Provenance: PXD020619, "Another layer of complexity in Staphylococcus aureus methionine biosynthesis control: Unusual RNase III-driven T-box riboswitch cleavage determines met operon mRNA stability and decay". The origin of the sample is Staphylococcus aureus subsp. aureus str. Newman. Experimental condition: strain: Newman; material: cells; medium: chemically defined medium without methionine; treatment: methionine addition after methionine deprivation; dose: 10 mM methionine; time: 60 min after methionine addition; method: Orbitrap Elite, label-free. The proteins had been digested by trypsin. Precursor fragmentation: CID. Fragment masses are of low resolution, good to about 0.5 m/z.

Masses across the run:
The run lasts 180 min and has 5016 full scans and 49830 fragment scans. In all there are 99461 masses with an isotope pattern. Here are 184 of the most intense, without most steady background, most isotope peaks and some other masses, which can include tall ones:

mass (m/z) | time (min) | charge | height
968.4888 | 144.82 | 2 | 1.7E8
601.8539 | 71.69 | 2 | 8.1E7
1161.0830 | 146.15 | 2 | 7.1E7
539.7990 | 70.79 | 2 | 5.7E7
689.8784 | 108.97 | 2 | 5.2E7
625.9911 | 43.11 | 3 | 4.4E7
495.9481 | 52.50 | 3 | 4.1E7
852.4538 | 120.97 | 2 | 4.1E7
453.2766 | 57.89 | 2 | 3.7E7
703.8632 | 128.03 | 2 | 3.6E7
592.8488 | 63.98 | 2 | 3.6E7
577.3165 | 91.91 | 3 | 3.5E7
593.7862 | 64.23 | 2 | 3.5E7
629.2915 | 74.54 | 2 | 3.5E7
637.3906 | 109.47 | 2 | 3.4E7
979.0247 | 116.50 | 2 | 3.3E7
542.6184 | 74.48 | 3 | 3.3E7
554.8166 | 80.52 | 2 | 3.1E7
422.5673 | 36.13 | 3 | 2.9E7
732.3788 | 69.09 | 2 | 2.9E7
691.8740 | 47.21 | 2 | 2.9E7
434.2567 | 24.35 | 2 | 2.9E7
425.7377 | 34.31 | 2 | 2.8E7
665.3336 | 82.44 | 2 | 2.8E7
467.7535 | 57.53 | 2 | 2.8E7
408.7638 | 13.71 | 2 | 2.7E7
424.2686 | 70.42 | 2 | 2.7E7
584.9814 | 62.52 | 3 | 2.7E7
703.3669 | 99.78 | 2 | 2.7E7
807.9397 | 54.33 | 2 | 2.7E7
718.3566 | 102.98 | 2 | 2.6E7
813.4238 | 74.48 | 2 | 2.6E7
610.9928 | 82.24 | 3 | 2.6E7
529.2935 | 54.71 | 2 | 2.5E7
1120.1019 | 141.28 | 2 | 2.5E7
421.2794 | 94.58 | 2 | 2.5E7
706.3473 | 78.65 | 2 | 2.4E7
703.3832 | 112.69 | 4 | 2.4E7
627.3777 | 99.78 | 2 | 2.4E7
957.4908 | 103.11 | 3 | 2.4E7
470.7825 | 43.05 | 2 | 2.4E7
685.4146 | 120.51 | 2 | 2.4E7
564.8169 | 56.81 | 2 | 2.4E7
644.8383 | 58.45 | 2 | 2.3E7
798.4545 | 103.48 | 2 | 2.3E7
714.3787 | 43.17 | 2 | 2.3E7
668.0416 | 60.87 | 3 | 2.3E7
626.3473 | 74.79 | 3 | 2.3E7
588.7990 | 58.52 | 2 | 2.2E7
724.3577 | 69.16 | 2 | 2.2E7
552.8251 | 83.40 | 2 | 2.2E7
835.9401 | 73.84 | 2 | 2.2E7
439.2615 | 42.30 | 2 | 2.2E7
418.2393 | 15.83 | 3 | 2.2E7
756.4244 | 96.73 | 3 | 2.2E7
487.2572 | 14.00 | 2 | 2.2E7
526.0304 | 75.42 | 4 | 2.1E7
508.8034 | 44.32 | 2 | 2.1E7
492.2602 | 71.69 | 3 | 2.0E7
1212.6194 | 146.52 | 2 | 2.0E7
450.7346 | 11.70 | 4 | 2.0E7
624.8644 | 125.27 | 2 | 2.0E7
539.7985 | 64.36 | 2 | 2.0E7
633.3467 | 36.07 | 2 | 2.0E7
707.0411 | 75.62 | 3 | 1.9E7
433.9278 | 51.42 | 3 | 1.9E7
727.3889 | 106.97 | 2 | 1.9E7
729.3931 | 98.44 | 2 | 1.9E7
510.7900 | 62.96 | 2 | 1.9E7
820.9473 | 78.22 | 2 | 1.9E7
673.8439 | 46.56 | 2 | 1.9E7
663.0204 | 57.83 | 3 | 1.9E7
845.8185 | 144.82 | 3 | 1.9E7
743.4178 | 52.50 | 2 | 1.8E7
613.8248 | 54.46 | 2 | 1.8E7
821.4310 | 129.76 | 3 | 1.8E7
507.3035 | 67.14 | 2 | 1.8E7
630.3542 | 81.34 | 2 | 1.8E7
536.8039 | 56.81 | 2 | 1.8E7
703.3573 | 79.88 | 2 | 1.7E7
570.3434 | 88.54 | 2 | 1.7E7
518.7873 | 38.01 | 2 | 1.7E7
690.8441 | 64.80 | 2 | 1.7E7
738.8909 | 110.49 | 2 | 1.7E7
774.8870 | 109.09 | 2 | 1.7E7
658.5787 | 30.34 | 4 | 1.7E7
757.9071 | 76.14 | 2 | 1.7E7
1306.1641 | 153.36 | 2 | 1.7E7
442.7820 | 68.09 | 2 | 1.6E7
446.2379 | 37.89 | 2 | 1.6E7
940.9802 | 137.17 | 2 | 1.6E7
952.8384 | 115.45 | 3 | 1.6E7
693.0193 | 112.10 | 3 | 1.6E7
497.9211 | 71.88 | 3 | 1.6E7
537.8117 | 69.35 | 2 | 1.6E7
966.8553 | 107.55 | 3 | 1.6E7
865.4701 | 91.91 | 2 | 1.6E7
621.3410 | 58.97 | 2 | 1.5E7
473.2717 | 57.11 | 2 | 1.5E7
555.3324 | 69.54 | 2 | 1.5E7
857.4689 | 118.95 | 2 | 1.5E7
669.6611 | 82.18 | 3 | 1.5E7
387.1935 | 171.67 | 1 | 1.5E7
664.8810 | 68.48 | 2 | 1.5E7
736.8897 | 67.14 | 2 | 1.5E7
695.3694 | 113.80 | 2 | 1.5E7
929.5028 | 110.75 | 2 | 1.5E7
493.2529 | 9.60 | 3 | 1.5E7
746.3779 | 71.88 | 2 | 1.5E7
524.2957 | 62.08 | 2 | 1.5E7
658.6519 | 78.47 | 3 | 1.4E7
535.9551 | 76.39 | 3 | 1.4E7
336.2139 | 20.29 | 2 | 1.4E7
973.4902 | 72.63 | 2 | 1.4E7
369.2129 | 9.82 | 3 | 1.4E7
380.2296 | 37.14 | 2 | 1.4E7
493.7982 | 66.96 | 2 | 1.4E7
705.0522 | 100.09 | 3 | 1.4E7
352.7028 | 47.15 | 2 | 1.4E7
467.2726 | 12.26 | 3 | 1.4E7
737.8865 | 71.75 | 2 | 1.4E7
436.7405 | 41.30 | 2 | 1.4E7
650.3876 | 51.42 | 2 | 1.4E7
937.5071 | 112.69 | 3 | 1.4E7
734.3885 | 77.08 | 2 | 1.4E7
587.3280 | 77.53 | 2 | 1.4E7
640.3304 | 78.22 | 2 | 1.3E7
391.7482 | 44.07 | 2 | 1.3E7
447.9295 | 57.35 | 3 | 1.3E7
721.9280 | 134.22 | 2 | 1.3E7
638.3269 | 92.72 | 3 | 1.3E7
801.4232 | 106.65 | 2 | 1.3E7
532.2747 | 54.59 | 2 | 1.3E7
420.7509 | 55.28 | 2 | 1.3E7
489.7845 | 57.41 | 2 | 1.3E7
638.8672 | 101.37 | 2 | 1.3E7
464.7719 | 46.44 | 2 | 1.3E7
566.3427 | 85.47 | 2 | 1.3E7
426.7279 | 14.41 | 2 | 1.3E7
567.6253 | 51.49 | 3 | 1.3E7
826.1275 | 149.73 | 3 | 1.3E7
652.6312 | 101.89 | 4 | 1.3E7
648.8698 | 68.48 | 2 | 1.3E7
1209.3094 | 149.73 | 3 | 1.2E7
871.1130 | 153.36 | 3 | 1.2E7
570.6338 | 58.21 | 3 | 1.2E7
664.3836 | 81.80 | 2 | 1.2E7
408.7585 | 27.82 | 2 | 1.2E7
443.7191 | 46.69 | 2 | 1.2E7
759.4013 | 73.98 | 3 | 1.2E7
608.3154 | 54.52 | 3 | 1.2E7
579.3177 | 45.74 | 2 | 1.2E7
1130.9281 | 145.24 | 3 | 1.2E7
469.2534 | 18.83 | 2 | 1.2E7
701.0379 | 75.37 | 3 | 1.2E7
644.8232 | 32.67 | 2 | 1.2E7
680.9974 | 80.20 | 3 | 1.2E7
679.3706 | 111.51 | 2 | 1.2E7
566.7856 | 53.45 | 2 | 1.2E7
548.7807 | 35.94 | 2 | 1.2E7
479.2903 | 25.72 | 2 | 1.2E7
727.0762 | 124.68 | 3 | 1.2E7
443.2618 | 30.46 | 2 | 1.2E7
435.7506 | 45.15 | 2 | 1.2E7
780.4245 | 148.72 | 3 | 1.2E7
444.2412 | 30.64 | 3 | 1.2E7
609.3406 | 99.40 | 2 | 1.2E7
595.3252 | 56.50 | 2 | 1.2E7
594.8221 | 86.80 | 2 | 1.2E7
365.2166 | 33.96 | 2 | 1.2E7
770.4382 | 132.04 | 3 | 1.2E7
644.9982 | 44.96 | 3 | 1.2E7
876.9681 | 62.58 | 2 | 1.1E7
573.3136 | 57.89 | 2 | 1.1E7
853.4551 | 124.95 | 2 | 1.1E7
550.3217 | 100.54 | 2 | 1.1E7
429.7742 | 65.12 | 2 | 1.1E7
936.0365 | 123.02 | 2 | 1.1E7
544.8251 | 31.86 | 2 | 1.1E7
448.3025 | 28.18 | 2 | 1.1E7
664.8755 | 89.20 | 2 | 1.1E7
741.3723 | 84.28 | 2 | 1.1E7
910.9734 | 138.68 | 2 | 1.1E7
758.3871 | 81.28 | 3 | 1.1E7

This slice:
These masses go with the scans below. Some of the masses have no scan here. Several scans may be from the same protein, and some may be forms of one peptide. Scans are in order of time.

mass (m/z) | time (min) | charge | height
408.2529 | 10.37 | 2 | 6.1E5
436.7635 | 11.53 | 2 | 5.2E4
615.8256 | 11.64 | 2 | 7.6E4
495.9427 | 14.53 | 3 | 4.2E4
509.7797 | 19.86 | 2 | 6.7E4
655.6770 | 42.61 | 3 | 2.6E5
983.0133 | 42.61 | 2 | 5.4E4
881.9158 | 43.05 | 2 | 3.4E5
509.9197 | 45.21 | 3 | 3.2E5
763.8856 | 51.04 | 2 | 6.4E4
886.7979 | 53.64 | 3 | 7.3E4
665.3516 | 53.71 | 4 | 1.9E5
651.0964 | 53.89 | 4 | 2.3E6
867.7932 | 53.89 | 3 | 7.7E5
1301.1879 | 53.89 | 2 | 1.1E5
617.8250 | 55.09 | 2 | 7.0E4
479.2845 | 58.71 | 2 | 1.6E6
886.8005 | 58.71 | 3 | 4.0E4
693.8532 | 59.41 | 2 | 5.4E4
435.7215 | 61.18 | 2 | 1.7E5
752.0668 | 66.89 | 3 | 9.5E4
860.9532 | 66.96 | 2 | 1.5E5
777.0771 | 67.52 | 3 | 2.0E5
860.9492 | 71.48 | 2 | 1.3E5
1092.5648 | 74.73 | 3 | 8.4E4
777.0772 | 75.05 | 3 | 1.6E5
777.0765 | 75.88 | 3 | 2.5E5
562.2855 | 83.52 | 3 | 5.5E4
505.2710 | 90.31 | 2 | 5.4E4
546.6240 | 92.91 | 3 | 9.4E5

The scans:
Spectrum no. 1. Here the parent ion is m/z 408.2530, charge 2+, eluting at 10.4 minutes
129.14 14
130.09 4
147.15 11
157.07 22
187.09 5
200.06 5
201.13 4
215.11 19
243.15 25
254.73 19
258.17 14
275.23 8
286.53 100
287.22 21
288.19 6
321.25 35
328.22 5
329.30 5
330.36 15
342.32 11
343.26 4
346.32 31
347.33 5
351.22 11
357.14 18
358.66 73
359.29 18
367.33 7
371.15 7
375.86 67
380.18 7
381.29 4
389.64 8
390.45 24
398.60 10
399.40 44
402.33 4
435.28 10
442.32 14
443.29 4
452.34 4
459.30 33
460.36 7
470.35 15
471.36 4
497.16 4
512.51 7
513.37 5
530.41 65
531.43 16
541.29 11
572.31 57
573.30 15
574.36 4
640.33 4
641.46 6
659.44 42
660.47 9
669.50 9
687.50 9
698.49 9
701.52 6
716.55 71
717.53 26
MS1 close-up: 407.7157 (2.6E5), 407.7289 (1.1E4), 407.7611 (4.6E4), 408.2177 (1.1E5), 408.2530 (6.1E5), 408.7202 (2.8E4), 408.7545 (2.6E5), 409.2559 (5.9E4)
Ions assigned: y1 (147.15), y2 (275.23), y3 (346.32), y4 (459.30), y5 (530.41), y6 (659.44), y6++ (330.36), y7 (716.55), y7++ (358.66), b2 (157.07), b4 (357.14), b5 (470.35), b6 (541.29), b7 (669.50), y3-H2O (328.22), y7-H2O (698.49), b5-H2O (452.34), a2 or y1-H2O (129.14), a3 or y2-NH3 (258.17), y4-NH3 or a5 (442.32), precursor-H2O++ (399.40), y4 M+1 (460.36), b5 M+1 (471.36), y5 M+1 (531.43), y6 M+1 (660.47), y7 M+1 (717.53)
Sequence: VGEAIAKK 99%
Protein: Large ribosomal subunit protein uL18 (rplR, A6QJ76)

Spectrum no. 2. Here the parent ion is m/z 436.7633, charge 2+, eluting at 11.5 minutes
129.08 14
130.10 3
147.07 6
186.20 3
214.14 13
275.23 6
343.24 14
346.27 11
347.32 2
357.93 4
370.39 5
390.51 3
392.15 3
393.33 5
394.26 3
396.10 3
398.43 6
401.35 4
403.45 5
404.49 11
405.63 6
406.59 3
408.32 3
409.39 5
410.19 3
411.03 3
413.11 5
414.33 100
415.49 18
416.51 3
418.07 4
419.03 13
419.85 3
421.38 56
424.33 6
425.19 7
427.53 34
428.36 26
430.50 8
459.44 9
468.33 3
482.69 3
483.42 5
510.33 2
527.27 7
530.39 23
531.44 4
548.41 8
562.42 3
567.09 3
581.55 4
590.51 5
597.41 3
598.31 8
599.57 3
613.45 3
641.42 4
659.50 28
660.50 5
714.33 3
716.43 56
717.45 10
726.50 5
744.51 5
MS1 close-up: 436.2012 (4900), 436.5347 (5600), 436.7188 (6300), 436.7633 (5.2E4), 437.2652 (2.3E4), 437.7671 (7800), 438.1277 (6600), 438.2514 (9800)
Compared with scan 1, this peptide measures about 57.02 Da heavier. The peaks in common include scan 1's y1, y2, y3, y4, y5, y6 and y7. Shifted by that mass: that scan's b2 to 214.14, b4 to 414.33, b5 to 527.27, b6 to 598.31, b7 to 726.50.
Ions assigned: y1 (147.07), y2 (275.23), y3 (346.27), y4 (459.44), y5 (530.39), y6 (659.50), y7 (716.43), b2 (214.14), b3 (343.24), b4 (414.33), b5 (527.27), b6 (598.31), b7 (726.50), y6-H2O (641.42), a2 (186.20), a1 or y1-H2O (129.08), precursor-H2O++ (427.53), b4 M+1 (415.49), y5 M+1 (531.44), y6 M+1 (660.50), y7 M+1 (717.45)
Sequence: [Carbamidomethyl]-VGEAIAKK 85%; else other 15%
Protein: Large ribosomal subunit protein uL18 (rplR, A6QJ76)

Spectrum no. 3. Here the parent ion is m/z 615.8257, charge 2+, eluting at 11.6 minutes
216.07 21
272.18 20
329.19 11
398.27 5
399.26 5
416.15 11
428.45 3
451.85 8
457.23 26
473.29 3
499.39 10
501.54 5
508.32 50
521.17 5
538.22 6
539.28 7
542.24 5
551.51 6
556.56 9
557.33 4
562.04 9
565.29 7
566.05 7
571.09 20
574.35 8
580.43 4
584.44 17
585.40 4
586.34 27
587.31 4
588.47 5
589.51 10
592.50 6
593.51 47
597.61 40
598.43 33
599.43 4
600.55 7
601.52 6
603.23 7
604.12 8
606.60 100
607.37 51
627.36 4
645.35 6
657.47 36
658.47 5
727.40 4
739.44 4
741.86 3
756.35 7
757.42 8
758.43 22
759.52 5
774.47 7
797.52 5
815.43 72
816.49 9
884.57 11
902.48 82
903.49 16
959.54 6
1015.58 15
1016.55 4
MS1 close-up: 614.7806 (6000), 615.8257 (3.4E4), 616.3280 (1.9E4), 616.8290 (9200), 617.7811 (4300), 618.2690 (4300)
Ions assigned: y2 (272.18), y3 (457.23), y4 (586.34), y5 (657.47), y6 (758.43), y7 (815.43), y8 (902.48), y8++ (451.85), y9 (1015.58), y9++ (508.32), y10++ (565.29), b2 (216.07), b3 (329.19), b4 (416.15), b5 (473.29), b6 (574.35), b7 (645.35), b8 (774.47), b9 (959.54), y7-H2O (797.52), y9-H2O++ (499.39), b4-H2O (398.27), b7-H2O (627.36), b8-H2O (756.35), b8-NH3 (757.42), precursor-H2O++ (606.60), y4 M+1 (587.31), y5 M+1 (658.47), y6 M+1 (759.52), y7 M+1 (816.49), y8 M+1 (903.49), y9 M+1 (1016.55)
Sequence: TNLSGTAEK[Carbamidomethyl]PR 90%
Protein: Large ribosomal subunit protein uL18 (rplR, A6QJ76)

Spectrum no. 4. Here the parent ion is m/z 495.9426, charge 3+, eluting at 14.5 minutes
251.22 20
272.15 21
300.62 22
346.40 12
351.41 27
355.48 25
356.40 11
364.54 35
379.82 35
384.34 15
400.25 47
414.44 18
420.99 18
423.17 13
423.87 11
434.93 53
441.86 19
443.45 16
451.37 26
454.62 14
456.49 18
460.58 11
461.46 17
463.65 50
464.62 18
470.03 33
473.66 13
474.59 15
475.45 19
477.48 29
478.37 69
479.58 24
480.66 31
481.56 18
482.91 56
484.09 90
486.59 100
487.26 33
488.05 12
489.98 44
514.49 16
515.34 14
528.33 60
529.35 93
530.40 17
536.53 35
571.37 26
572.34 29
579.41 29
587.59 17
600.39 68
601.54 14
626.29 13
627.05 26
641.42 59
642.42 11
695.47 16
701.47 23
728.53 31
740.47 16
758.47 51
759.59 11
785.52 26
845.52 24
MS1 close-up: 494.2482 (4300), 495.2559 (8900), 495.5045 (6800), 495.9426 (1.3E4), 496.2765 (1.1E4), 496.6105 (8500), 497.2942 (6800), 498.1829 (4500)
Ions assigned: y2 (272.15), y3 (400.25), y4 (529.35), y5 (600.39), y6 (701.47), y6++ (351.41), y7 (758.47), y7++ (379.82), y8 (845.52), y8++ (423.17), y11++ (587.59), b4 (528.33), b5 (641.42), b6 (728.53), b7 (785.52), precursor-H2O+++ (489.98), y4 M+1 (530.40), y5 M+1 (601.54), b5 M+1 (642.42), y7 M+1 (759.59)
Sequence: [Carbamidomethyl]-VRTNLSGTAEKPR 65%; else other 35%
Protein: Large ribosomal subunit protein uL18 (rplR, A6QJ76), if the peptide is right

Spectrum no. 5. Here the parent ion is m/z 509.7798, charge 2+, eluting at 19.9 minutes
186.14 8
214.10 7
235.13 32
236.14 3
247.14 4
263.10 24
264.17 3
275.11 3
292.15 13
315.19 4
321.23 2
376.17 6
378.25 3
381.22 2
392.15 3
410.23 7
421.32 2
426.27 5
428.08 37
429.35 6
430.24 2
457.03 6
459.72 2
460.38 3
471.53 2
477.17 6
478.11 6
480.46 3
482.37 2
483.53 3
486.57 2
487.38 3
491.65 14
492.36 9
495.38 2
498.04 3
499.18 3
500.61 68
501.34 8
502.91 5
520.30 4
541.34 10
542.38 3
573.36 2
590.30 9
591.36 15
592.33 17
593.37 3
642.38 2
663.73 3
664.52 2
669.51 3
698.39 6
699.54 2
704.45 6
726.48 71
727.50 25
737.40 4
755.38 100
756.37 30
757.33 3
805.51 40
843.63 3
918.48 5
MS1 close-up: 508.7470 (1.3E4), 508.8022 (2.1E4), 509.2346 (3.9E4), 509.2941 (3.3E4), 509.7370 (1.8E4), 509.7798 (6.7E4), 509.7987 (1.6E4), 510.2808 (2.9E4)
Ions assigned: y3 (321.23), y4 (392.15), y5 (520.30), y6 (591.36), y7 (704.45), y8 (805.51), b2 (214.10), b3 (315.19), b4 (428.08), b7 (698.39), y6-H2O (573.36), b4-H2O (410.23), a2 (186.14), precursor-H2O++ (500.61), b7 M+1 (699.54)
Sequence: [Carbamidomethyl]-GVTLAQASSK 70%; else other 30%
Protein: Large ribosomal subunit protein uL18 (rplR, A6QJ76), if the peptide is right

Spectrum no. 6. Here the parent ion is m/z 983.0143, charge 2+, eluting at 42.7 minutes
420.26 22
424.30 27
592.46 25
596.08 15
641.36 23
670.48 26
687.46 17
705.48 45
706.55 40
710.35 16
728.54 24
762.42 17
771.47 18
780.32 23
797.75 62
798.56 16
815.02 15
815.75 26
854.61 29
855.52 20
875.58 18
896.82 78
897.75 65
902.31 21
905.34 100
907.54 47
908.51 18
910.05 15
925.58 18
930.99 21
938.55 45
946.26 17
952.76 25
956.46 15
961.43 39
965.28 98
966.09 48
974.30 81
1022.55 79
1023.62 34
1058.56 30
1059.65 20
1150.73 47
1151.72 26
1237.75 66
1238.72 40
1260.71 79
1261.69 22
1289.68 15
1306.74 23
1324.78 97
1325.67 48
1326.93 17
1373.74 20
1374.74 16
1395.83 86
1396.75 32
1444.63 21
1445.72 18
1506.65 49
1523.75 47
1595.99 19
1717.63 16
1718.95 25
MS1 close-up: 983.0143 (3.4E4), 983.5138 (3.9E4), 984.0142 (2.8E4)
Ions assigned: y4 (420.26), y6 (592.46), y7 (705.48), y9 (907.54), y10 (1022.55), y11 (1150.73), y12 (1237.75), y13 (1324.78), y14 (1395.83), y15 (1523.75), y15++ (762.42), y17++ (854.61), y18++ (905.34), b7 (641.36), b8 (728.54), b11 (1058.56), b13 (1260.71), b14 (1373.74), b19++ (910.05), y13-H2O (1306.74), b5-H2O (424.30), b8-H2O (710.35), b10-H2O (925.58), y7-H2O or b14++ (687.46), precursor-H2O++ (974.30), y9 M+1 (908.51), y10 M+1 (1023.62), b11 M+1 (1059.65), y11 M+1 (1151.72), y12 M+1 (1238.72), b13 M+1 (1261.69), y13 M+1 (1325.67), b14 M+1 (1374.74), y14 M+1 (1396.75)
Sequence: GVTLAQASSKDSDIATTATK 99%
Protein: Large ribosomal subunit protein uL18 (rplR, A6QJ76)

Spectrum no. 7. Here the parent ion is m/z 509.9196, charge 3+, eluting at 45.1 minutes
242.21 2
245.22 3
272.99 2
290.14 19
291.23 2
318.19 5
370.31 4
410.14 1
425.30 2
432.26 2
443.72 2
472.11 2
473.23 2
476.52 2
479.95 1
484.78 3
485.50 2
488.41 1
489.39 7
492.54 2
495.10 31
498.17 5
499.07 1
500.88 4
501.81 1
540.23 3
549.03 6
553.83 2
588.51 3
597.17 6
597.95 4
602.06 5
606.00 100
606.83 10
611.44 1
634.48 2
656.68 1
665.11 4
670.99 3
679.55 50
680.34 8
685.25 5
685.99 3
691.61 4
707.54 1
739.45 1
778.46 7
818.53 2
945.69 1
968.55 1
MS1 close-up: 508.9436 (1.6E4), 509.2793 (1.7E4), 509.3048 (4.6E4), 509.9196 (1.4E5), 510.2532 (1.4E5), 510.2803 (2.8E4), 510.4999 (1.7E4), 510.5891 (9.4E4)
Ions assigned: nothing assigned
Sequence: no reliable match

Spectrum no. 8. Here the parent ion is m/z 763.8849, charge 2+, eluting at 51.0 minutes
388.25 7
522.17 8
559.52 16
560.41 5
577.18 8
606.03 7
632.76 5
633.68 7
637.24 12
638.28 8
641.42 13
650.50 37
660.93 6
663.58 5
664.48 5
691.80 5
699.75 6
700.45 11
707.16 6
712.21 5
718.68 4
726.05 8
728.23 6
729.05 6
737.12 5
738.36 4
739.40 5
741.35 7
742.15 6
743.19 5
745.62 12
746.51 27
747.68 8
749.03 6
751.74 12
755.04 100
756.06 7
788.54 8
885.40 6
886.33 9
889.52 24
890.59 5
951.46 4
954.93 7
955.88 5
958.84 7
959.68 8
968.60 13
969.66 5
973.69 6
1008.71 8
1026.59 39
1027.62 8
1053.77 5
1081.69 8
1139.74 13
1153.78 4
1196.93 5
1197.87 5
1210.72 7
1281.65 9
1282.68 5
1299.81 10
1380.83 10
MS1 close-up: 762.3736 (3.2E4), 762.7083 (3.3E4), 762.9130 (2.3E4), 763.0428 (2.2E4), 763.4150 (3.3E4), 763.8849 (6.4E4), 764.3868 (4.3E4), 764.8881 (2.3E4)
Ions assigned: y5 (559.52), y7 (788.54), y8 (889.52), y9 (1026.59), y10 (1139.74), y11 (1299.81), y11++ (650.50), y12++ (707.16), b3 (388.25), b6 (739.40), b8 (968.60), b9 (1081.69), b10 (1210.72), b11 (1281.65), b12 (1380.83), y9-H2O (1008.71), b8-NH3 (951.46), b11++ or y11-H2O++ (641.42), precursor-H2O++ (755.04), y5 M+1 (560.41), y8 M+1 (890.59), b8 M+1 (969.66), y9 M+1 (1027.62)
Sequence: NIC[Carbamidomethyl]LHTNDIEAVK 99%
Protein: Glyoxalase-like domain-containing protein (NWMN_2164, A0A0H3K9Z4)

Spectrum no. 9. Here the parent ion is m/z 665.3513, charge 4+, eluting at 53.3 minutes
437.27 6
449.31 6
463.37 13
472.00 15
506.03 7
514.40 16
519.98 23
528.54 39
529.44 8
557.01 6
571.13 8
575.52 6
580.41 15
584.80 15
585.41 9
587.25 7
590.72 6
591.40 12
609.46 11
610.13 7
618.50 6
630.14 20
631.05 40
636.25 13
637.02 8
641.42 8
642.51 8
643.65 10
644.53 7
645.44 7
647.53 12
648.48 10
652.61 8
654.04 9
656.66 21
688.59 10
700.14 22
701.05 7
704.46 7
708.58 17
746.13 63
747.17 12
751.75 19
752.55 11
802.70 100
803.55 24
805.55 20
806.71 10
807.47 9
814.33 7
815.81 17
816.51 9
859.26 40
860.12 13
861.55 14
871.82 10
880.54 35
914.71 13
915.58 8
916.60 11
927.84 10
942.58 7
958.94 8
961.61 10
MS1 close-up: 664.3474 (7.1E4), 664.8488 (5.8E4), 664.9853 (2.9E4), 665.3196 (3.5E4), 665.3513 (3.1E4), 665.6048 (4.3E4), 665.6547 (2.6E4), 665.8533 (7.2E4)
Ions assigned: y6 (591.40), y7 (704.46), y8 (805.55), y10 (961.61), y12++ (631.05), y13++ (688.59), y14++ (746.13), y15++ (802.70), y16++ (859.26), b5 (580.41), b8 (942.58), b8++ (472.00), b9++ (528.54), b11++ (642.51), b12++ (700.14), b16++ (927.84), b4-H2O (449.31), y8 M+1 (806.71)
Sequence: SNKHIYAQIIDDNK[Carbamidomethyl]GVTLAQASSK 60%; else SNKHIYAQIIDD[Carbamidomethyl]NKGVTLAQASSK 10%; else other 30%
The peaks do not settle the modification site.
Protein: Large ribosomal subunit protein uL18 (rplR, A6QJ76), if the peptide is right

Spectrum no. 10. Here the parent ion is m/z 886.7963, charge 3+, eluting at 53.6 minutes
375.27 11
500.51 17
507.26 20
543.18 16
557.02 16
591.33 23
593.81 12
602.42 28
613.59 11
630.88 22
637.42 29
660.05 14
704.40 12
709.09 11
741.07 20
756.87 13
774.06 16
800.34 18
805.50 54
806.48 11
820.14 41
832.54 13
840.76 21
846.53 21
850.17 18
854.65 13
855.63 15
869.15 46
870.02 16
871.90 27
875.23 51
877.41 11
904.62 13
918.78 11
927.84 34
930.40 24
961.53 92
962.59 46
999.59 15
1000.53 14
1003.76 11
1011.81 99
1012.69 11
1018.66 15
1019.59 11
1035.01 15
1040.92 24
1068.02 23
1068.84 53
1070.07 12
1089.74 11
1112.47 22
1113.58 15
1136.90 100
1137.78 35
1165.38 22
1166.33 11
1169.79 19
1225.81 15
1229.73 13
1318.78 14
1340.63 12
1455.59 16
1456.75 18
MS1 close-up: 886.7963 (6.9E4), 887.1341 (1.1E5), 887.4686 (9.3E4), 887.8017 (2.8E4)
Ions assigned: y6 (591.33), y7 (704.40), y8 (805.50), y9 (904.62), y10 (961.53), y11 (1089.74), y12++ (602.42), y13 (1318.78), y13++ (660.05), y15++ (774.06), y19++ (1011.81), y20++ (1068.02), y21++ (1136.90), b5 (637.42), b6 (800.34), b8 (999.59), b8++ (500.51), b9++ (557.02), b10 (1225.81), b10++ (613.59), b11 (1340.63), b16++ (927.84), b21++ (1169.79), y4-NH3 (375.27), b4-NH3 (507.26), b15-H2O++ (869.15), y8 M+1 (806.48), y10 M+1 (962.59)
Sequence: [Carbamidomethyl]-SNKHIYAQIIDDNKGVTLAQASSK 40%; else SNKH[Carbamidomethyl]IYAQIIDDNKGVTLAQASSK 20%; else SNK[Carbamidomethyl]HIYAQIIDDNKGVTLAQASSK 10%; else other 30%
The peaks do not settle the modification site.
Protein: Large ribosomal subunit protein uL18 (rplR, A6QJ76), if the peptide is right

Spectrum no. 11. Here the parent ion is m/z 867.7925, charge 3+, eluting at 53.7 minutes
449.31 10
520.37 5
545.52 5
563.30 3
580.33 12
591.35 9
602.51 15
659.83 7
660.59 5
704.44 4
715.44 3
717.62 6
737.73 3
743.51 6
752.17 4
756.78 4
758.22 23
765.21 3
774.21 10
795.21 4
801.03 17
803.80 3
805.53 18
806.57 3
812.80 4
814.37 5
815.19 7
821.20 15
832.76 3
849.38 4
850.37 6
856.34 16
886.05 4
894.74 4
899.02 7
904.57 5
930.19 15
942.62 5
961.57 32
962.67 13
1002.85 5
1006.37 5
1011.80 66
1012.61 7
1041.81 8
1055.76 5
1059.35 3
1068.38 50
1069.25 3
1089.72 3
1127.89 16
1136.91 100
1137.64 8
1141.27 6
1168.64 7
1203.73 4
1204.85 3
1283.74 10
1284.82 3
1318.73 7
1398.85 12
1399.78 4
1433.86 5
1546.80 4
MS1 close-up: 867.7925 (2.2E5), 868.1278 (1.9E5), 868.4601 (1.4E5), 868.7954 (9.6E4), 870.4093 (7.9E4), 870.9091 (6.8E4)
Ions assigned: y5 (520.37), y6 (591.35), y7 (704.44), y8 (805.53), y9 (904.57), y10 (961.57), y11 (1089.72), y11++ (545.52), y12 (1203.73), y12++ (602.51), y13 (1318.73), y13++ (659.83), y14 (1433.86), y14++ (717.62), y15 (1546.80), y15++ (774.21), y17++ (894.74), y18++ (930.19), y19++ (1011.80), y20++ (1068.38), y21++ (1136.91), y21+++ (758.22), y22+++ (801.03), b5 (580.33), b6 (743.51), b7 (814.37), b8 (942.62), b10 (1168.64), b11 (1283.74), b12 (1398.85), b14++ (821.20), b15++ (849.38), b16++ (899.02), b19++ (1041.81), b21++ (1141.27), y21-H2O++ (1127.89), b4-H2O (449.31), b5-NH3 (563.30), a6 (715.44), y8 M+1 (806.57), y10 M+1 (962.67), y12 M+1 (1204.85), b11 M+1 (1284.82), b12 M+1 (1399.78)
Sequence: SNKHIYAQIIDDNKGVTLAQASSK 99%
Protein: Large ribosomal subunit protein uL18 (rplR, A6QJ76)

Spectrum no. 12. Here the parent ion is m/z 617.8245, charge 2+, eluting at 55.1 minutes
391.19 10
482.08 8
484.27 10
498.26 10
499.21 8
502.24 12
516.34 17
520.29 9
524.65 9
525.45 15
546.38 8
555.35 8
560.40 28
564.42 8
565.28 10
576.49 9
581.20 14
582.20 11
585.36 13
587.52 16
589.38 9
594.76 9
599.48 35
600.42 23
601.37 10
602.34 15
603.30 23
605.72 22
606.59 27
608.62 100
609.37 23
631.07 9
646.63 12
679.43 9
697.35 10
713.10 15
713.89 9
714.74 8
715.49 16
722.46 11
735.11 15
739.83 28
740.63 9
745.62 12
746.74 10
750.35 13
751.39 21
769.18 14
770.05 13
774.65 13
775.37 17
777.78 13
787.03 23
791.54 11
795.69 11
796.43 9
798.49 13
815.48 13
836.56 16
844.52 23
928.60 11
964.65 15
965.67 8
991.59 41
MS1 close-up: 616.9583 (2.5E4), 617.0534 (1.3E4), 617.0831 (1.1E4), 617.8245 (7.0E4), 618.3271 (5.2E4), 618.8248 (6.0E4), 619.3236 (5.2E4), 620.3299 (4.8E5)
Ions assigned: y4 (516.34), y5 (587.52), y6 (715.49), y7 (844.52), y8 (991.59), b3 (391.19), b4 (520.29), b4-H2O (502.24), b7-NH3 (815.48), precursor-H2O++ (608.62)
Sequence: DKFEQALIDR 99%
Protein: Betaine-aldehyde dehydrogenase (NWMN_2510, A0A0H3KJ30)

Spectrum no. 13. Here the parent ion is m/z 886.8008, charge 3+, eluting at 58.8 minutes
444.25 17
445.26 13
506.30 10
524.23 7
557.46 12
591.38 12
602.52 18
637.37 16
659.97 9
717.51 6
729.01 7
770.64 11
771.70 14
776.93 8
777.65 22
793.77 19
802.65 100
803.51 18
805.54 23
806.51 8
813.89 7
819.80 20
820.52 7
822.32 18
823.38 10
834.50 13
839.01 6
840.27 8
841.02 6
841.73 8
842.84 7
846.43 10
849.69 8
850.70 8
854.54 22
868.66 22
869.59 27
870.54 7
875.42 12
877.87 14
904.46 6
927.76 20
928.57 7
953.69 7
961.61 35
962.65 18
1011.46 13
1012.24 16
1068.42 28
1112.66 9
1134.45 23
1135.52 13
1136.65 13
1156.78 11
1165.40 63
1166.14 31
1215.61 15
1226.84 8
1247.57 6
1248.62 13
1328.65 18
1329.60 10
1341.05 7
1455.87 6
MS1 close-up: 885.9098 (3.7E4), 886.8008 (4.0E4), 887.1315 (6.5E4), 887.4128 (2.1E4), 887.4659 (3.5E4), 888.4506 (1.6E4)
Compared with scan 11, the neutral mass is about 57.02 Da heavier. Shared peaks include that scan's y9, y10, y12++, y13++, y14++, y19++, y20++ and y21++. Moved by the same mass, divided by the ion's charge: scan 11's b5 to 637.37, b12 to 1455.87, b14++ to 849.69, b15++ to 877.87, b16++ to 927.76.
Ions assigned: y6 (591.38), y8 (805.54), y9 (904.46), y10 (961.61), y12++ (602.52), y13++ (659.97), y14++ (717.51), y19++ (1011.46), y20++ (1068.42), y21++ (1136.65), y23+++ (839.01), b4 (524.23), b5 (637.37), b9 (1112.66), b12 (1455.87), b14++ (849.69), b15++ (877.87), b16++ (927.76), b20++ (1134.45), b4-H2O (506.30), b7-NH3 (854.54), y8 M+1 (806.51), y10 M+1 (962.65)
Sequence: [Carbamidomethyl]-SNKHIYAQIIDDNKGVTLAQASSK 65%; else other 35%
Protein: Large ribosomal subunit protein uL18 (rplR, A6QJ76), if the peptide is right

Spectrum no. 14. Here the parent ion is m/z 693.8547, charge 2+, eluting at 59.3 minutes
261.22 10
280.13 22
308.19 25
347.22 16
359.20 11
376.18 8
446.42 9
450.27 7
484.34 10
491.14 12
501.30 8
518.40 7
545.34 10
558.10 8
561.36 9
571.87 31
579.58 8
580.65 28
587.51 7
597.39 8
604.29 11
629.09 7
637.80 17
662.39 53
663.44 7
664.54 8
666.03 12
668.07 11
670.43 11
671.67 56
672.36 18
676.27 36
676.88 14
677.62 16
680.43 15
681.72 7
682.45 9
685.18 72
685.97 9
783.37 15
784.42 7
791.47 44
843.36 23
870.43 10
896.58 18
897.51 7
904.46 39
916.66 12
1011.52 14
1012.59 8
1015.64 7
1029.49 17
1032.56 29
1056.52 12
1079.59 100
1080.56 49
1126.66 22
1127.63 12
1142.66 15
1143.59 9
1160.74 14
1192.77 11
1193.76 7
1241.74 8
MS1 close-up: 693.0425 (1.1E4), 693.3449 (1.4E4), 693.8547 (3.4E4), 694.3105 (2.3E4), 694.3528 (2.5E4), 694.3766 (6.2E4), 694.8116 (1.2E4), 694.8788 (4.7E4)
Ions assigned: y2 (261.22), y3 (376.18), y4 (491.14), y5 (604.29), y8 (916.66), y9 (1079.59), y10 (1192.77), b2 (308.19), b5 (670.43), b6 (783.37), b7 (896.58), b8 (1011.52), b9 (1126.66), a2 (280.13), y3-NH3 or y6++ (359.20), precursor-H2O++ (685.18), b6 M+1 (784.42), b7 M+1 (897.51), b8 M+1 (1012.59), y9 M+1 (1080.56), b9 M+1 (1127.63), y10 M+1 (1193.76)
Sequence: [Carbamidomethyl]-HIYAQIIDDNK 60%; else H[Carbamidomethyl]IYAQIIDDNK 30%
The peaks do not settle the modification site.
Protein: Large ribosomal subunit protein uL18 (rplR, A6QJ76)

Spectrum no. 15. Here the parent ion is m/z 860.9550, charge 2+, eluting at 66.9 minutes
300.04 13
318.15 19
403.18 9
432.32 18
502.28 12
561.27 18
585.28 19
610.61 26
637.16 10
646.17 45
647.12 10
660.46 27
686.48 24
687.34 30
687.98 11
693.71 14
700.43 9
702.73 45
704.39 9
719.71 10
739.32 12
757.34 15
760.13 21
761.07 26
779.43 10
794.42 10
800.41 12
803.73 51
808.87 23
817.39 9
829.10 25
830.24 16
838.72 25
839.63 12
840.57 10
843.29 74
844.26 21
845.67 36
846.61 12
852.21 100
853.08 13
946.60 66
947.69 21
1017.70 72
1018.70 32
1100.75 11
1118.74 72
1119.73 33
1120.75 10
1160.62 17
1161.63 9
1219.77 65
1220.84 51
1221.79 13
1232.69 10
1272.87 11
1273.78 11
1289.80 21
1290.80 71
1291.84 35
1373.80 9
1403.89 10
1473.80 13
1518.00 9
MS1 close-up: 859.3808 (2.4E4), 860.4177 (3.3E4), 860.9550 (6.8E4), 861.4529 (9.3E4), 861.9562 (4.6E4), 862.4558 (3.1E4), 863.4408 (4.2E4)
Ions assigned: y4 (432.32), y5 (561.27), y6 (660.46), y7 (845.67), y8 (946.60), y9 (1017.70), y10 (1118.74), y11 (1219.77), y11++ (610.61), y12 (1290.80), y12++ (646.17), y13 (1403.89), y13++ (702.73), y14++ (760.13), y15++ (803.73), b3 (318.15), b5 (502.28), b7 (704.39), b11 (1160.62), b12 (1289.80), b14 (1473.80), b6-H2O (585.28), b8-H2O (757.34), a4 (403.18), precursor-H2O++ (852.21), y7 M+1 (846.61), y8 M+1 (947.69), y9 M+1 (1018.70), y10 M+1 (1119.73), b11 M+1 (1161.63), y11 M+1 (1220.84), y12 M+1 (1291.84)
Sequence: DSDIATTATK[Carbamidomethyl]VELATK 90%
Protein: Large ribosomal subunit protein uL18 (rplR, A6QJ76)

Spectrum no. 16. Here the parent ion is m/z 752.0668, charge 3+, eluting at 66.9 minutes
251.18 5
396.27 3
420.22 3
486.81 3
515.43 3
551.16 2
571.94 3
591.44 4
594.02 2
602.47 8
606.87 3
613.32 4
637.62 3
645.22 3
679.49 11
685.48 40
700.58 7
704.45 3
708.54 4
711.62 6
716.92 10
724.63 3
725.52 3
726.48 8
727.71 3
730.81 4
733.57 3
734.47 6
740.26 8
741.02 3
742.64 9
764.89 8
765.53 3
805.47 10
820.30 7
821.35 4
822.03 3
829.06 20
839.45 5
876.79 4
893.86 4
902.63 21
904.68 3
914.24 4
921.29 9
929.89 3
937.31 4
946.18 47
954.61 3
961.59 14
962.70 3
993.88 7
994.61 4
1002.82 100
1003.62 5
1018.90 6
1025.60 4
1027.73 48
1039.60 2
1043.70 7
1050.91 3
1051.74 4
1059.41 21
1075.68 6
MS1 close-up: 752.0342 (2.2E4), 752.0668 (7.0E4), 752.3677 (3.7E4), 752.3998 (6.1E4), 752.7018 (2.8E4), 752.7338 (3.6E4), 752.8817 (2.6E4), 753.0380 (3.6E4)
Against scan 11, the neutral mass is about 347.18 Da lighter. Recurring here: that scan's y6, y7, y8, y9, y10 and y12++.
Ions assigned: y6 (591.44), y7 (704.45), y8 (805.47), y9 (904.68), y10 (961.59), y12++ (602.47), y15++ (764.89), y18++ (921.29), y19++ (1002.82), y20++ (1059.41), b2 (251.18), b5 (613.32), b6 (726.48), b7 (839.45), b8 (954.61), y10 M+1 (962.70)
Sequence: HIYAQIIDD[Dehydrated]NKGVTLAQASSK 75%; else HIYAQIID[Dehydrated]DNKGVTLAQASSK 15%
The peaks do not settle the modification site.
Protein: Large ribosomal subunit protein uL18 (rplR, A6QJ76)

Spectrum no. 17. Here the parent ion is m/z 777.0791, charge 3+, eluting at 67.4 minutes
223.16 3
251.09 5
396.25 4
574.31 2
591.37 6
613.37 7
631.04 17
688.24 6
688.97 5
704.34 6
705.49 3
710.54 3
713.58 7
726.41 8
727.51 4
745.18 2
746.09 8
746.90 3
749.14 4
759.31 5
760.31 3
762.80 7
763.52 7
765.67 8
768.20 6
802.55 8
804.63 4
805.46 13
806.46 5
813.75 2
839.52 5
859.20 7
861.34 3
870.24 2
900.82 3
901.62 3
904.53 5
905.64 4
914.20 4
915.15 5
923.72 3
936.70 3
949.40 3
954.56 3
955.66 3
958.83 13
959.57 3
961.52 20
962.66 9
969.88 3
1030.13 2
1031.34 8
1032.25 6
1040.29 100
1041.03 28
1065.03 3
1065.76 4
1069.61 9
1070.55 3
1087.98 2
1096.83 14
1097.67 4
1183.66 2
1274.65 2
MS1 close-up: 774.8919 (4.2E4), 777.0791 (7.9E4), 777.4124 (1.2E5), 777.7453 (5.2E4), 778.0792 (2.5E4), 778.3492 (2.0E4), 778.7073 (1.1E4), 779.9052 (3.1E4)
Against scan 11, the neutral mass is about 272.14 Da lighter. Recurring here: that scan's y6, y8, y9 and y10.
Ions assigned: y6 (591.37), y8 (805.46), y9 (904.53), y10 (961.52), y12++ (631.04), y14++ (746.09), y15++ (802.55), y16++ (859.20), y18++ (958.83), y19++ (1040.29), y20++ (1096.83), b2 (251.09), b5 (613.37), b6 (726.41), b7 (839.52), b8 (954.56), b9 (1069.61), b10 (1183.66), b3-H2O (396.25), a2 (223.16), b6 M+1 (727.51), y8 M+1 (806.46), y10 M+1 (962.66), b9 M+1 (1070.55)
Sequence: HIYAQIIDDNK[Carbamidomethyl]GVTLAQASSK 90%
Protein: Large ribosomal subunit protein uL18 (rplR, A6QJ76)

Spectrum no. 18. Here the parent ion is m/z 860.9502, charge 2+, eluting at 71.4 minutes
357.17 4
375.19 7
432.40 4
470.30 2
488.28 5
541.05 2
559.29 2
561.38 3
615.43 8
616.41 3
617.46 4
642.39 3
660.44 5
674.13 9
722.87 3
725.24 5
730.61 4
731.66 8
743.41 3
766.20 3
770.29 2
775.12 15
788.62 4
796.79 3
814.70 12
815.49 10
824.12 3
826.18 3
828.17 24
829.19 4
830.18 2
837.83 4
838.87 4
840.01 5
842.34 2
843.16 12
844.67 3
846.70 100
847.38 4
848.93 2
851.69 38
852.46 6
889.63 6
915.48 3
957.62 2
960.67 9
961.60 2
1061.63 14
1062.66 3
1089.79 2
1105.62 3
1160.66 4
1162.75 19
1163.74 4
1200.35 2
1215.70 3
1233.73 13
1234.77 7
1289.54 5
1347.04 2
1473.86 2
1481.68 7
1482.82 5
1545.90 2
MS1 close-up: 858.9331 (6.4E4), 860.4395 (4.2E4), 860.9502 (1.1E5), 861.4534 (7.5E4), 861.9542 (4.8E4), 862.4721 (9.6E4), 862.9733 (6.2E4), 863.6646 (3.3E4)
The same precursor as scan 15, but 5 min later. A modification may sit on another residue here, which would move the fragments between the two sites. The peaks in common include that scan's b11, b14, y4 and y5.
Ions assigned: y4 (432.40), y5 (561.38), y7 (788.62), y8 (889.63), y9 (960.67), y11 (1162.75), y12 (1233.73), y12++ (617.46), y13++ (674.13), y14++ (731.66), y15++ (775.12), b3 (375.19), b4 (488.28), b5 (559.29), b11 (1160.66), b14 (1473.86), y12-H2O (1215.70), b3-H2O (357.17), b4-H2O (470.30), b6-H2O (642.39), b7-H2O (743.41), b9-H2O (915.48), b10 or y10 (1061.63), precursor-H2O++ (851.69), y9 M+1 (961.60), y11 M+1 (1163.74), y12 M+1 (1234.77)
Sequence: [Carbamidomethyl]-DSDIATTATKVELATK 70%; else D[Carbamidomethyl]SDIATTATKVELATK 15%
The peaks do not settle the modification site.
Protein: Large ribosomal subunit protein uL18 (rplR, A6QJ76)

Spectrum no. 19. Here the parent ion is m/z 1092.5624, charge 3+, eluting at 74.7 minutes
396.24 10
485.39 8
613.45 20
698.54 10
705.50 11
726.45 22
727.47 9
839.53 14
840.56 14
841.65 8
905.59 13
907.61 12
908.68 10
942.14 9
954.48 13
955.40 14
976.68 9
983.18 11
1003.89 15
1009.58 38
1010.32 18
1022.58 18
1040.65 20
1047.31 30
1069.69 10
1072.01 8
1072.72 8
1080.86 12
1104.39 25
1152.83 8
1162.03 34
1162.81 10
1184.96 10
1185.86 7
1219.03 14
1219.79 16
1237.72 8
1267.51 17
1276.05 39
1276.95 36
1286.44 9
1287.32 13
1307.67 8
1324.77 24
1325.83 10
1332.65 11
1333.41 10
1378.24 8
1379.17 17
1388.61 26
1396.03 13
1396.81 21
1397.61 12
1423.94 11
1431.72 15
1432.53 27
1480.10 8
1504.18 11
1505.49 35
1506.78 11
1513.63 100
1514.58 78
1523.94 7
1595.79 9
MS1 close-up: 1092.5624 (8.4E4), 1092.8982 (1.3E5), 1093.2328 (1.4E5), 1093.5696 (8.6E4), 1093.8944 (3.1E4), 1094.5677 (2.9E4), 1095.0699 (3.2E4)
Compared with scan 17, the neutral mass is about 946.45 Da heavier. The peaks in common include scan 17's b5, b6, b7 and b9. Moved by the same mass, divided by the ion's charge: that scan's y12++ to 1104.39 (y22++ here), y14++ to 1219.03 (y24++ here), y15++ to 1276.05 (y25++ here), y16++ to 1332.65 (y26++ here), y18++ to 1431.72 (y28++ here).
Ions assigned: y7 (705.50), y9 (907.61), y10 (1022.58), y12 (1237.72), y13 (1324.77), y15 (1523.94), y20++ (983.18), y21++ (1047.31), y22++ (1104.39), y23++ (1162.03), y24++ (1219.03), y25++ (1276.05), y26++ (1332.65), y28++ (1431.72), y29++ (1513.63), y29+++ (1009.58), b4 (485.39), b5 (613.45), b6 (726.45), b7 (839.53), b9 (1069.69), b18++ (976.68), b24++ (1286.44), b26++ (1378.24), y13-NH3 (1307.67), y23-H2O++ (1152.83), b3-H2O (396.24), b8 or y19++ (954.48), b6 M+1 (727.47), y13 M+1 (1325.83)
Sequence: HIYAQIIDDNKGVTLAQASSKDSDIATTATK 99%
Protein: Large ribosomal subunit protein uL18 (rplR, A6QJ76)

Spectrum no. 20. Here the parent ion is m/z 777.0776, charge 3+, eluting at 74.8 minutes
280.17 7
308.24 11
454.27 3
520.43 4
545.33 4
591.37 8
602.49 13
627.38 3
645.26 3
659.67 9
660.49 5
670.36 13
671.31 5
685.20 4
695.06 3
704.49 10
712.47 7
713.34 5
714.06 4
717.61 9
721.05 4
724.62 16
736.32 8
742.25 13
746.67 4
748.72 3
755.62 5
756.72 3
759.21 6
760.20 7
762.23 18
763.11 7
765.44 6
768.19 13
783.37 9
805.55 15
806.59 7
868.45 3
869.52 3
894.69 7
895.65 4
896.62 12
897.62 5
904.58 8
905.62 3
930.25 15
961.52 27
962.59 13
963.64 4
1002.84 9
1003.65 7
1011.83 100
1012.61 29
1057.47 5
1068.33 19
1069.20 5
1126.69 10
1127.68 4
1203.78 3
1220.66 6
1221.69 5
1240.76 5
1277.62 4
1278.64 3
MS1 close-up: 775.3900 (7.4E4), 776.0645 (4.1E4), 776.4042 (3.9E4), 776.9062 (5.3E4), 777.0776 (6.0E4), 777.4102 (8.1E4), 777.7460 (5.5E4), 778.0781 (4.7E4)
The same precursor as scan 17, but 7 min later. A modification may sit on another residue here, which would move the fragments between the two sites. The peaks in common include scan 17's y6, y8, y9 and y10.
Ions assigned: y5 (520.43), y6 (591.37), y7 (704.49), y8 (805.55), y9 (904.58), y10 (961.52), y11++ (545.33), y12 (1203.78), y12++ (602.49), y13++ (659.67), y14++ (717.61), y17++ (894.69), y18++ (930.25), y19++ (1011.83), y20++ (1068.33), b2 (308.24), b5 (670.36), b6 (783.37), b9 (1126.69), b10 (1240.76), a2 (280.17), b7 or b16-H2O++ (896.62), b5 M+1 (671.31), y8 M+1 (806.59), y10 M+1 (962.59), b9 M+1 (1127.68)
Sequence: [Carbamidomethyl]-HIYAQIIDDNKGVTLAQASSK 70%; else H[Carbamidomethyl]IYAQIIDDNKGVTLAQASSK 15%
The peaks do not settle the modification site.
Protein: Large ribosomal subunit protein uL18 (rplR, A6QJ76)

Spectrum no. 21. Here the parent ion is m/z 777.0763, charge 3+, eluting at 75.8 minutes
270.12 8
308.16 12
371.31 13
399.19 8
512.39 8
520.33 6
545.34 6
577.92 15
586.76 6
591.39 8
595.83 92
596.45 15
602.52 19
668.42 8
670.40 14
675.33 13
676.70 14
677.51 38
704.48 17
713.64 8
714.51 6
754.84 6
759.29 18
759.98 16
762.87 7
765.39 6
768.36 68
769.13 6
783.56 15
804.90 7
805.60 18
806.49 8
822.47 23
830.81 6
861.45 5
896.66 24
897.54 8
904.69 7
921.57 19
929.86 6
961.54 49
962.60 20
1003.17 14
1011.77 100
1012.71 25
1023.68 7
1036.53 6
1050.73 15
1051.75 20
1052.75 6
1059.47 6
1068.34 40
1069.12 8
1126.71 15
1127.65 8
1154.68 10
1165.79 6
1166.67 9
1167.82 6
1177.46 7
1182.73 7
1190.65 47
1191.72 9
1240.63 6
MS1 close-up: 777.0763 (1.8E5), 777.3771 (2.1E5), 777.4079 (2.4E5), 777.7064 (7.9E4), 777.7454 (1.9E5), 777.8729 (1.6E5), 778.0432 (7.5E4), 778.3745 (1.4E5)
The same precursor as scan 17, but 8 min later. A modification may sit on another residue here, which would move the fragments between the two sites. The peaks in common include that scan's y6, y8, y9 and y10.
Ions assigned: y5 (520.33), y6 (591.39), y7 (704.48), y8 (805.60), y9 (904.69), y10 (961.54), y12++ (602.52), y16++ (830.81), y19++ (1011.77), y20++ (1068.34), b2 (308.16), b5 (670.40), b6 (783.56), b7 (896.66), b9 (1126.71), b10 (1240.63), b12++ (713.64), y8 M+1 (806.49), b7 M+1 (897.54), y10 M+1 (962.60), b9 M+1 (1127.65)
Sequence: [Carbamidomethyl]-HIYAQIIDDNKGVTLAQASSK 60%; else H[Carbamidomethyl]IYAQIIDDNKGVTLAQASSK 30%
The peaks do not settle the modification site.
Protein: Large ribosomal subunit protein uL18 (rplR, A6QJ76)

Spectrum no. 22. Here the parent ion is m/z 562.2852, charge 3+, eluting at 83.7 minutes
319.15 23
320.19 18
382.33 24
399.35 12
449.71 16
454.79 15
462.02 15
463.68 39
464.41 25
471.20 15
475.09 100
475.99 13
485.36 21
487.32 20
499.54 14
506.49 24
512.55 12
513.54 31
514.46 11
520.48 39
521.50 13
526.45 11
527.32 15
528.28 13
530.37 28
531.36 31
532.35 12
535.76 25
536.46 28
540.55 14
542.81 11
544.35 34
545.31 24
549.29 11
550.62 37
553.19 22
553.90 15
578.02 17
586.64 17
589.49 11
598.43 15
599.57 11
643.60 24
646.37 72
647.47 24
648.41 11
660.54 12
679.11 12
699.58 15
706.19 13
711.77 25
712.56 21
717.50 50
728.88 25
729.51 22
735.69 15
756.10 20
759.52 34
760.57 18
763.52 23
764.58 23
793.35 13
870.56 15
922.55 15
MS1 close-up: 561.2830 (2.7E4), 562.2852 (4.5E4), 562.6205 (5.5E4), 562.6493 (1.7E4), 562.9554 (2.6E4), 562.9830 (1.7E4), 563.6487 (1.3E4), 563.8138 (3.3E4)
Ions assigned: y4 (531.36), y5 (646.37), y6 (759.52), y7 (922.55), y7++ (462.02), y8++ (530.37), y10++ (643.60), y11+++ (475.09), b6 (763.52), b7++ (463.68), b8++ (520.48), b12++ (756.10), a4 (485.36), b6++ or b3-H2O (382.33), y12+++ or b4 (513.54), b9++ or y9-H2O++ (578.02), y4 M+1 (532.35), y5 M+1 (647.47), y6 M+1 (760.57)
Sequence: FDHIIHYIDQLDR 99%
Protein: Glyoxalase-like domain-containing protein (NWMN_2164, A0A0H3K9Z4)

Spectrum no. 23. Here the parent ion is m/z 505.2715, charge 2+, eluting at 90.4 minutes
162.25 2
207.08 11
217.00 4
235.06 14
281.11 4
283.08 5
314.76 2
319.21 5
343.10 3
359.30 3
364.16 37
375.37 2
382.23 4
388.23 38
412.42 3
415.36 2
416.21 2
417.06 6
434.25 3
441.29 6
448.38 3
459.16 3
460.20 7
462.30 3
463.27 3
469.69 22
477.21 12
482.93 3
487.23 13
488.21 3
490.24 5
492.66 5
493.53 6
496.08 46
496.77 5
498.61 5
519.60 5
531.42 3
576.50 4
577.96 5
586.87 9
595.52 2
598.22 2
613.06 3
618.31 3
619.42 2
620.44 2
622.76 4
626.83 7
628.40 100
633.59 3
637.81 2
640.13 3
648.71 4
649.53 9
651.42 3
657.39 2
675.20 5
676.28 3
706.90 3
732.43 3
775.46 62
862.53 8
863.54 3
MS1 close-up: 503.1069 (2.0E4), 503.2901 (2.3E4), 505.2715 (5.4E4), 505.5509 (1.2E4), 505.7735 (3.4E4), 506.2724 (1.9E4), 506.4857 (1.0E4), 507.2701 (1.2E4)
Ions assigned: y3 (359.30), y5 (531.42), y6 (628.40), y7 (775.46), y7++ (388.23), y8 (862.53), b2 (235.06), b3 (382.23), b6 (651.42), b3-H2O (364.16), b7-H2O (732.43), a2 (207.08), precursor-H2O++ (496.08)
Sequence: FSFPGDVIK 99%
Protein: Glyoxalase-like domain-containing protein (NWMN_2164, A0A0H3K9Z4)

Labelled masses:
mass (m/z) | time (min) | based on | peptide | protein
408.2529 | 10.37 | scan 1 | VGEAIAKK | rplR
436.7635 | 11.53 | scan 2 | [Carbamidomethyl]-VGEAIAKK | rplR
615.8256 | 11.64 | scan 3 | TNLSGTAEK[Carbamidomethyl]PR | rplR
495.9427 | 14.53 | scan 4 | [Carbamidomethyl]-VRTNLSGTAEKPR (uncertain) | rplR, if the peptide is right
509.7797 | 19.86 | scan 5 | [Carbamidomethyl]-GVTLAQASSK (uncertain) | rplR, if the peptide is right
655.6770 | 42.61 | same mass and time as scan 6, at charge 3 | GVTLAQASSKDSDIATTATK | rplR
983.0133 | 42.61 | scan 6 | GVTLAQASSKDSDIATTATK | rplR
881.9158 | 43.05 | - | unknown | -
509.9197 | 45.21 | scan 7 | unknown | -
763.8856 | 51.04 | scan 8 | NIC[Carbamidomethyl]LHTNDIEAVK | Glyoxalase-like domain-containing protein (A0A0H3K9Z4)
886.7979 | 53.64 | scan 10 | [Carbamidomethyl]-SNKHIYAQIIDDNKGVTLAQASSK (only a guess) | rplR, if the peptide is right
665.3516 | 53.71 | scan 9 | SNKHIYAQIIDDNK[Carbamidomethyl]GVTLAQASSK (uncertain) | rplR, if the peptide is right
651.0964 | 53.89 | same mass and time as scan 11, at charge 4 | SNKHIYAQIIDDNKGVTLAQASSK | rplR
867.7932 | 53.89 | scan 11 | SNKHIYAQIIDDNKGVTLAQASSK | rplR
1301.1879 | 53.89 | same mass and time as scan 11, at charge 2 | SNKHIYAQIIDDNKGVTLAQASSK | rplR
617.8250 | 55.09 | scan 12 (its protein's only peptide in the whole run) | DKFEQALIDR | Betaine-aldehyde dehydrogenase (A0A0H3KJ30) (rests on one peptide)
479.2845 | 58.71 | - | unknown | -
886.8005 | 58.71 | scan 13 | [Carbamidomethyl]-SNKHIYAQIIDDNKGVTLAQASSK (uncertain) | rplR, if the peptide is right
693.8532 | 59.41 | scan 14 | [Carbamidomethyl]-HIYAQIIDDNK (site uncertain) | rplR
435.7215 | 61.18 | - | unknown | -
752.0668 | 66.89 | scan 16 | HIYAQIIDD[Dehydrated]NKGVTLAQASSK (site uncertain) | rplR
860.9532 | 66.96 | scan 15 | DSDIATTATK[Carbamidomethyl]VELATK | rplR
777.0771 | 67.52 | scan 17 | HIYAQIIDDNK[Carbamidomethyl]GVTLAQASSK | rplR
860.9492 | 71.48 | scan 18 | [Carbamidomethyl]-DSDIATTATKVELATK (site uncertain) | rplR
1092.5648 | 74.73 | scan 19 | HIYAQIIDDNKGVTLAQASSKDSDIATTATK | rplR
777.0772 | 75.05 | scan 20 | [Carbamidomethyl]-HIYAQIIDDNKGVTLAQASSK (site uncertain) | rplR
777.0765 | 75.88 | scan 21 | [Carbamidomethyl]-HIYAQIIDDNKGVTLAQASSK (site uncertain) | rplR
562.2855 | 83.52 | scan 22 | FDHIIHYIDQLDR | Glyoxalase-like domain-containing protein (A0A0H3K9Z4)
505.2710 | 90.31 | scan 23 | FSFPGDVIK | Glyoxalase-like domain-containing protein (A0A0H3K9Z4)
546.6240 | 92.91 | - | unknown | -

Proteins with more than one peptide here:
- Scans 1, 2, 3, 6, 11, 14, 15, 16, 17, 18, 19, 20 and 21: 8 peptides of Large ribosomal subunit protein uL18 (rplR, A6QJ76). These scans cover residues 20-30 and 36-83 of its 119 residues. Scans 4, 5, 9, 10 and 13 may belong here too.
- Scans 8, 22 and 23: 3 peptides of Glyoxalase-like domain-containing protein (NWMN_2164, A0A0H3K9Z4). These scans cover residues 5-26 and 89-101 of its 254 residues.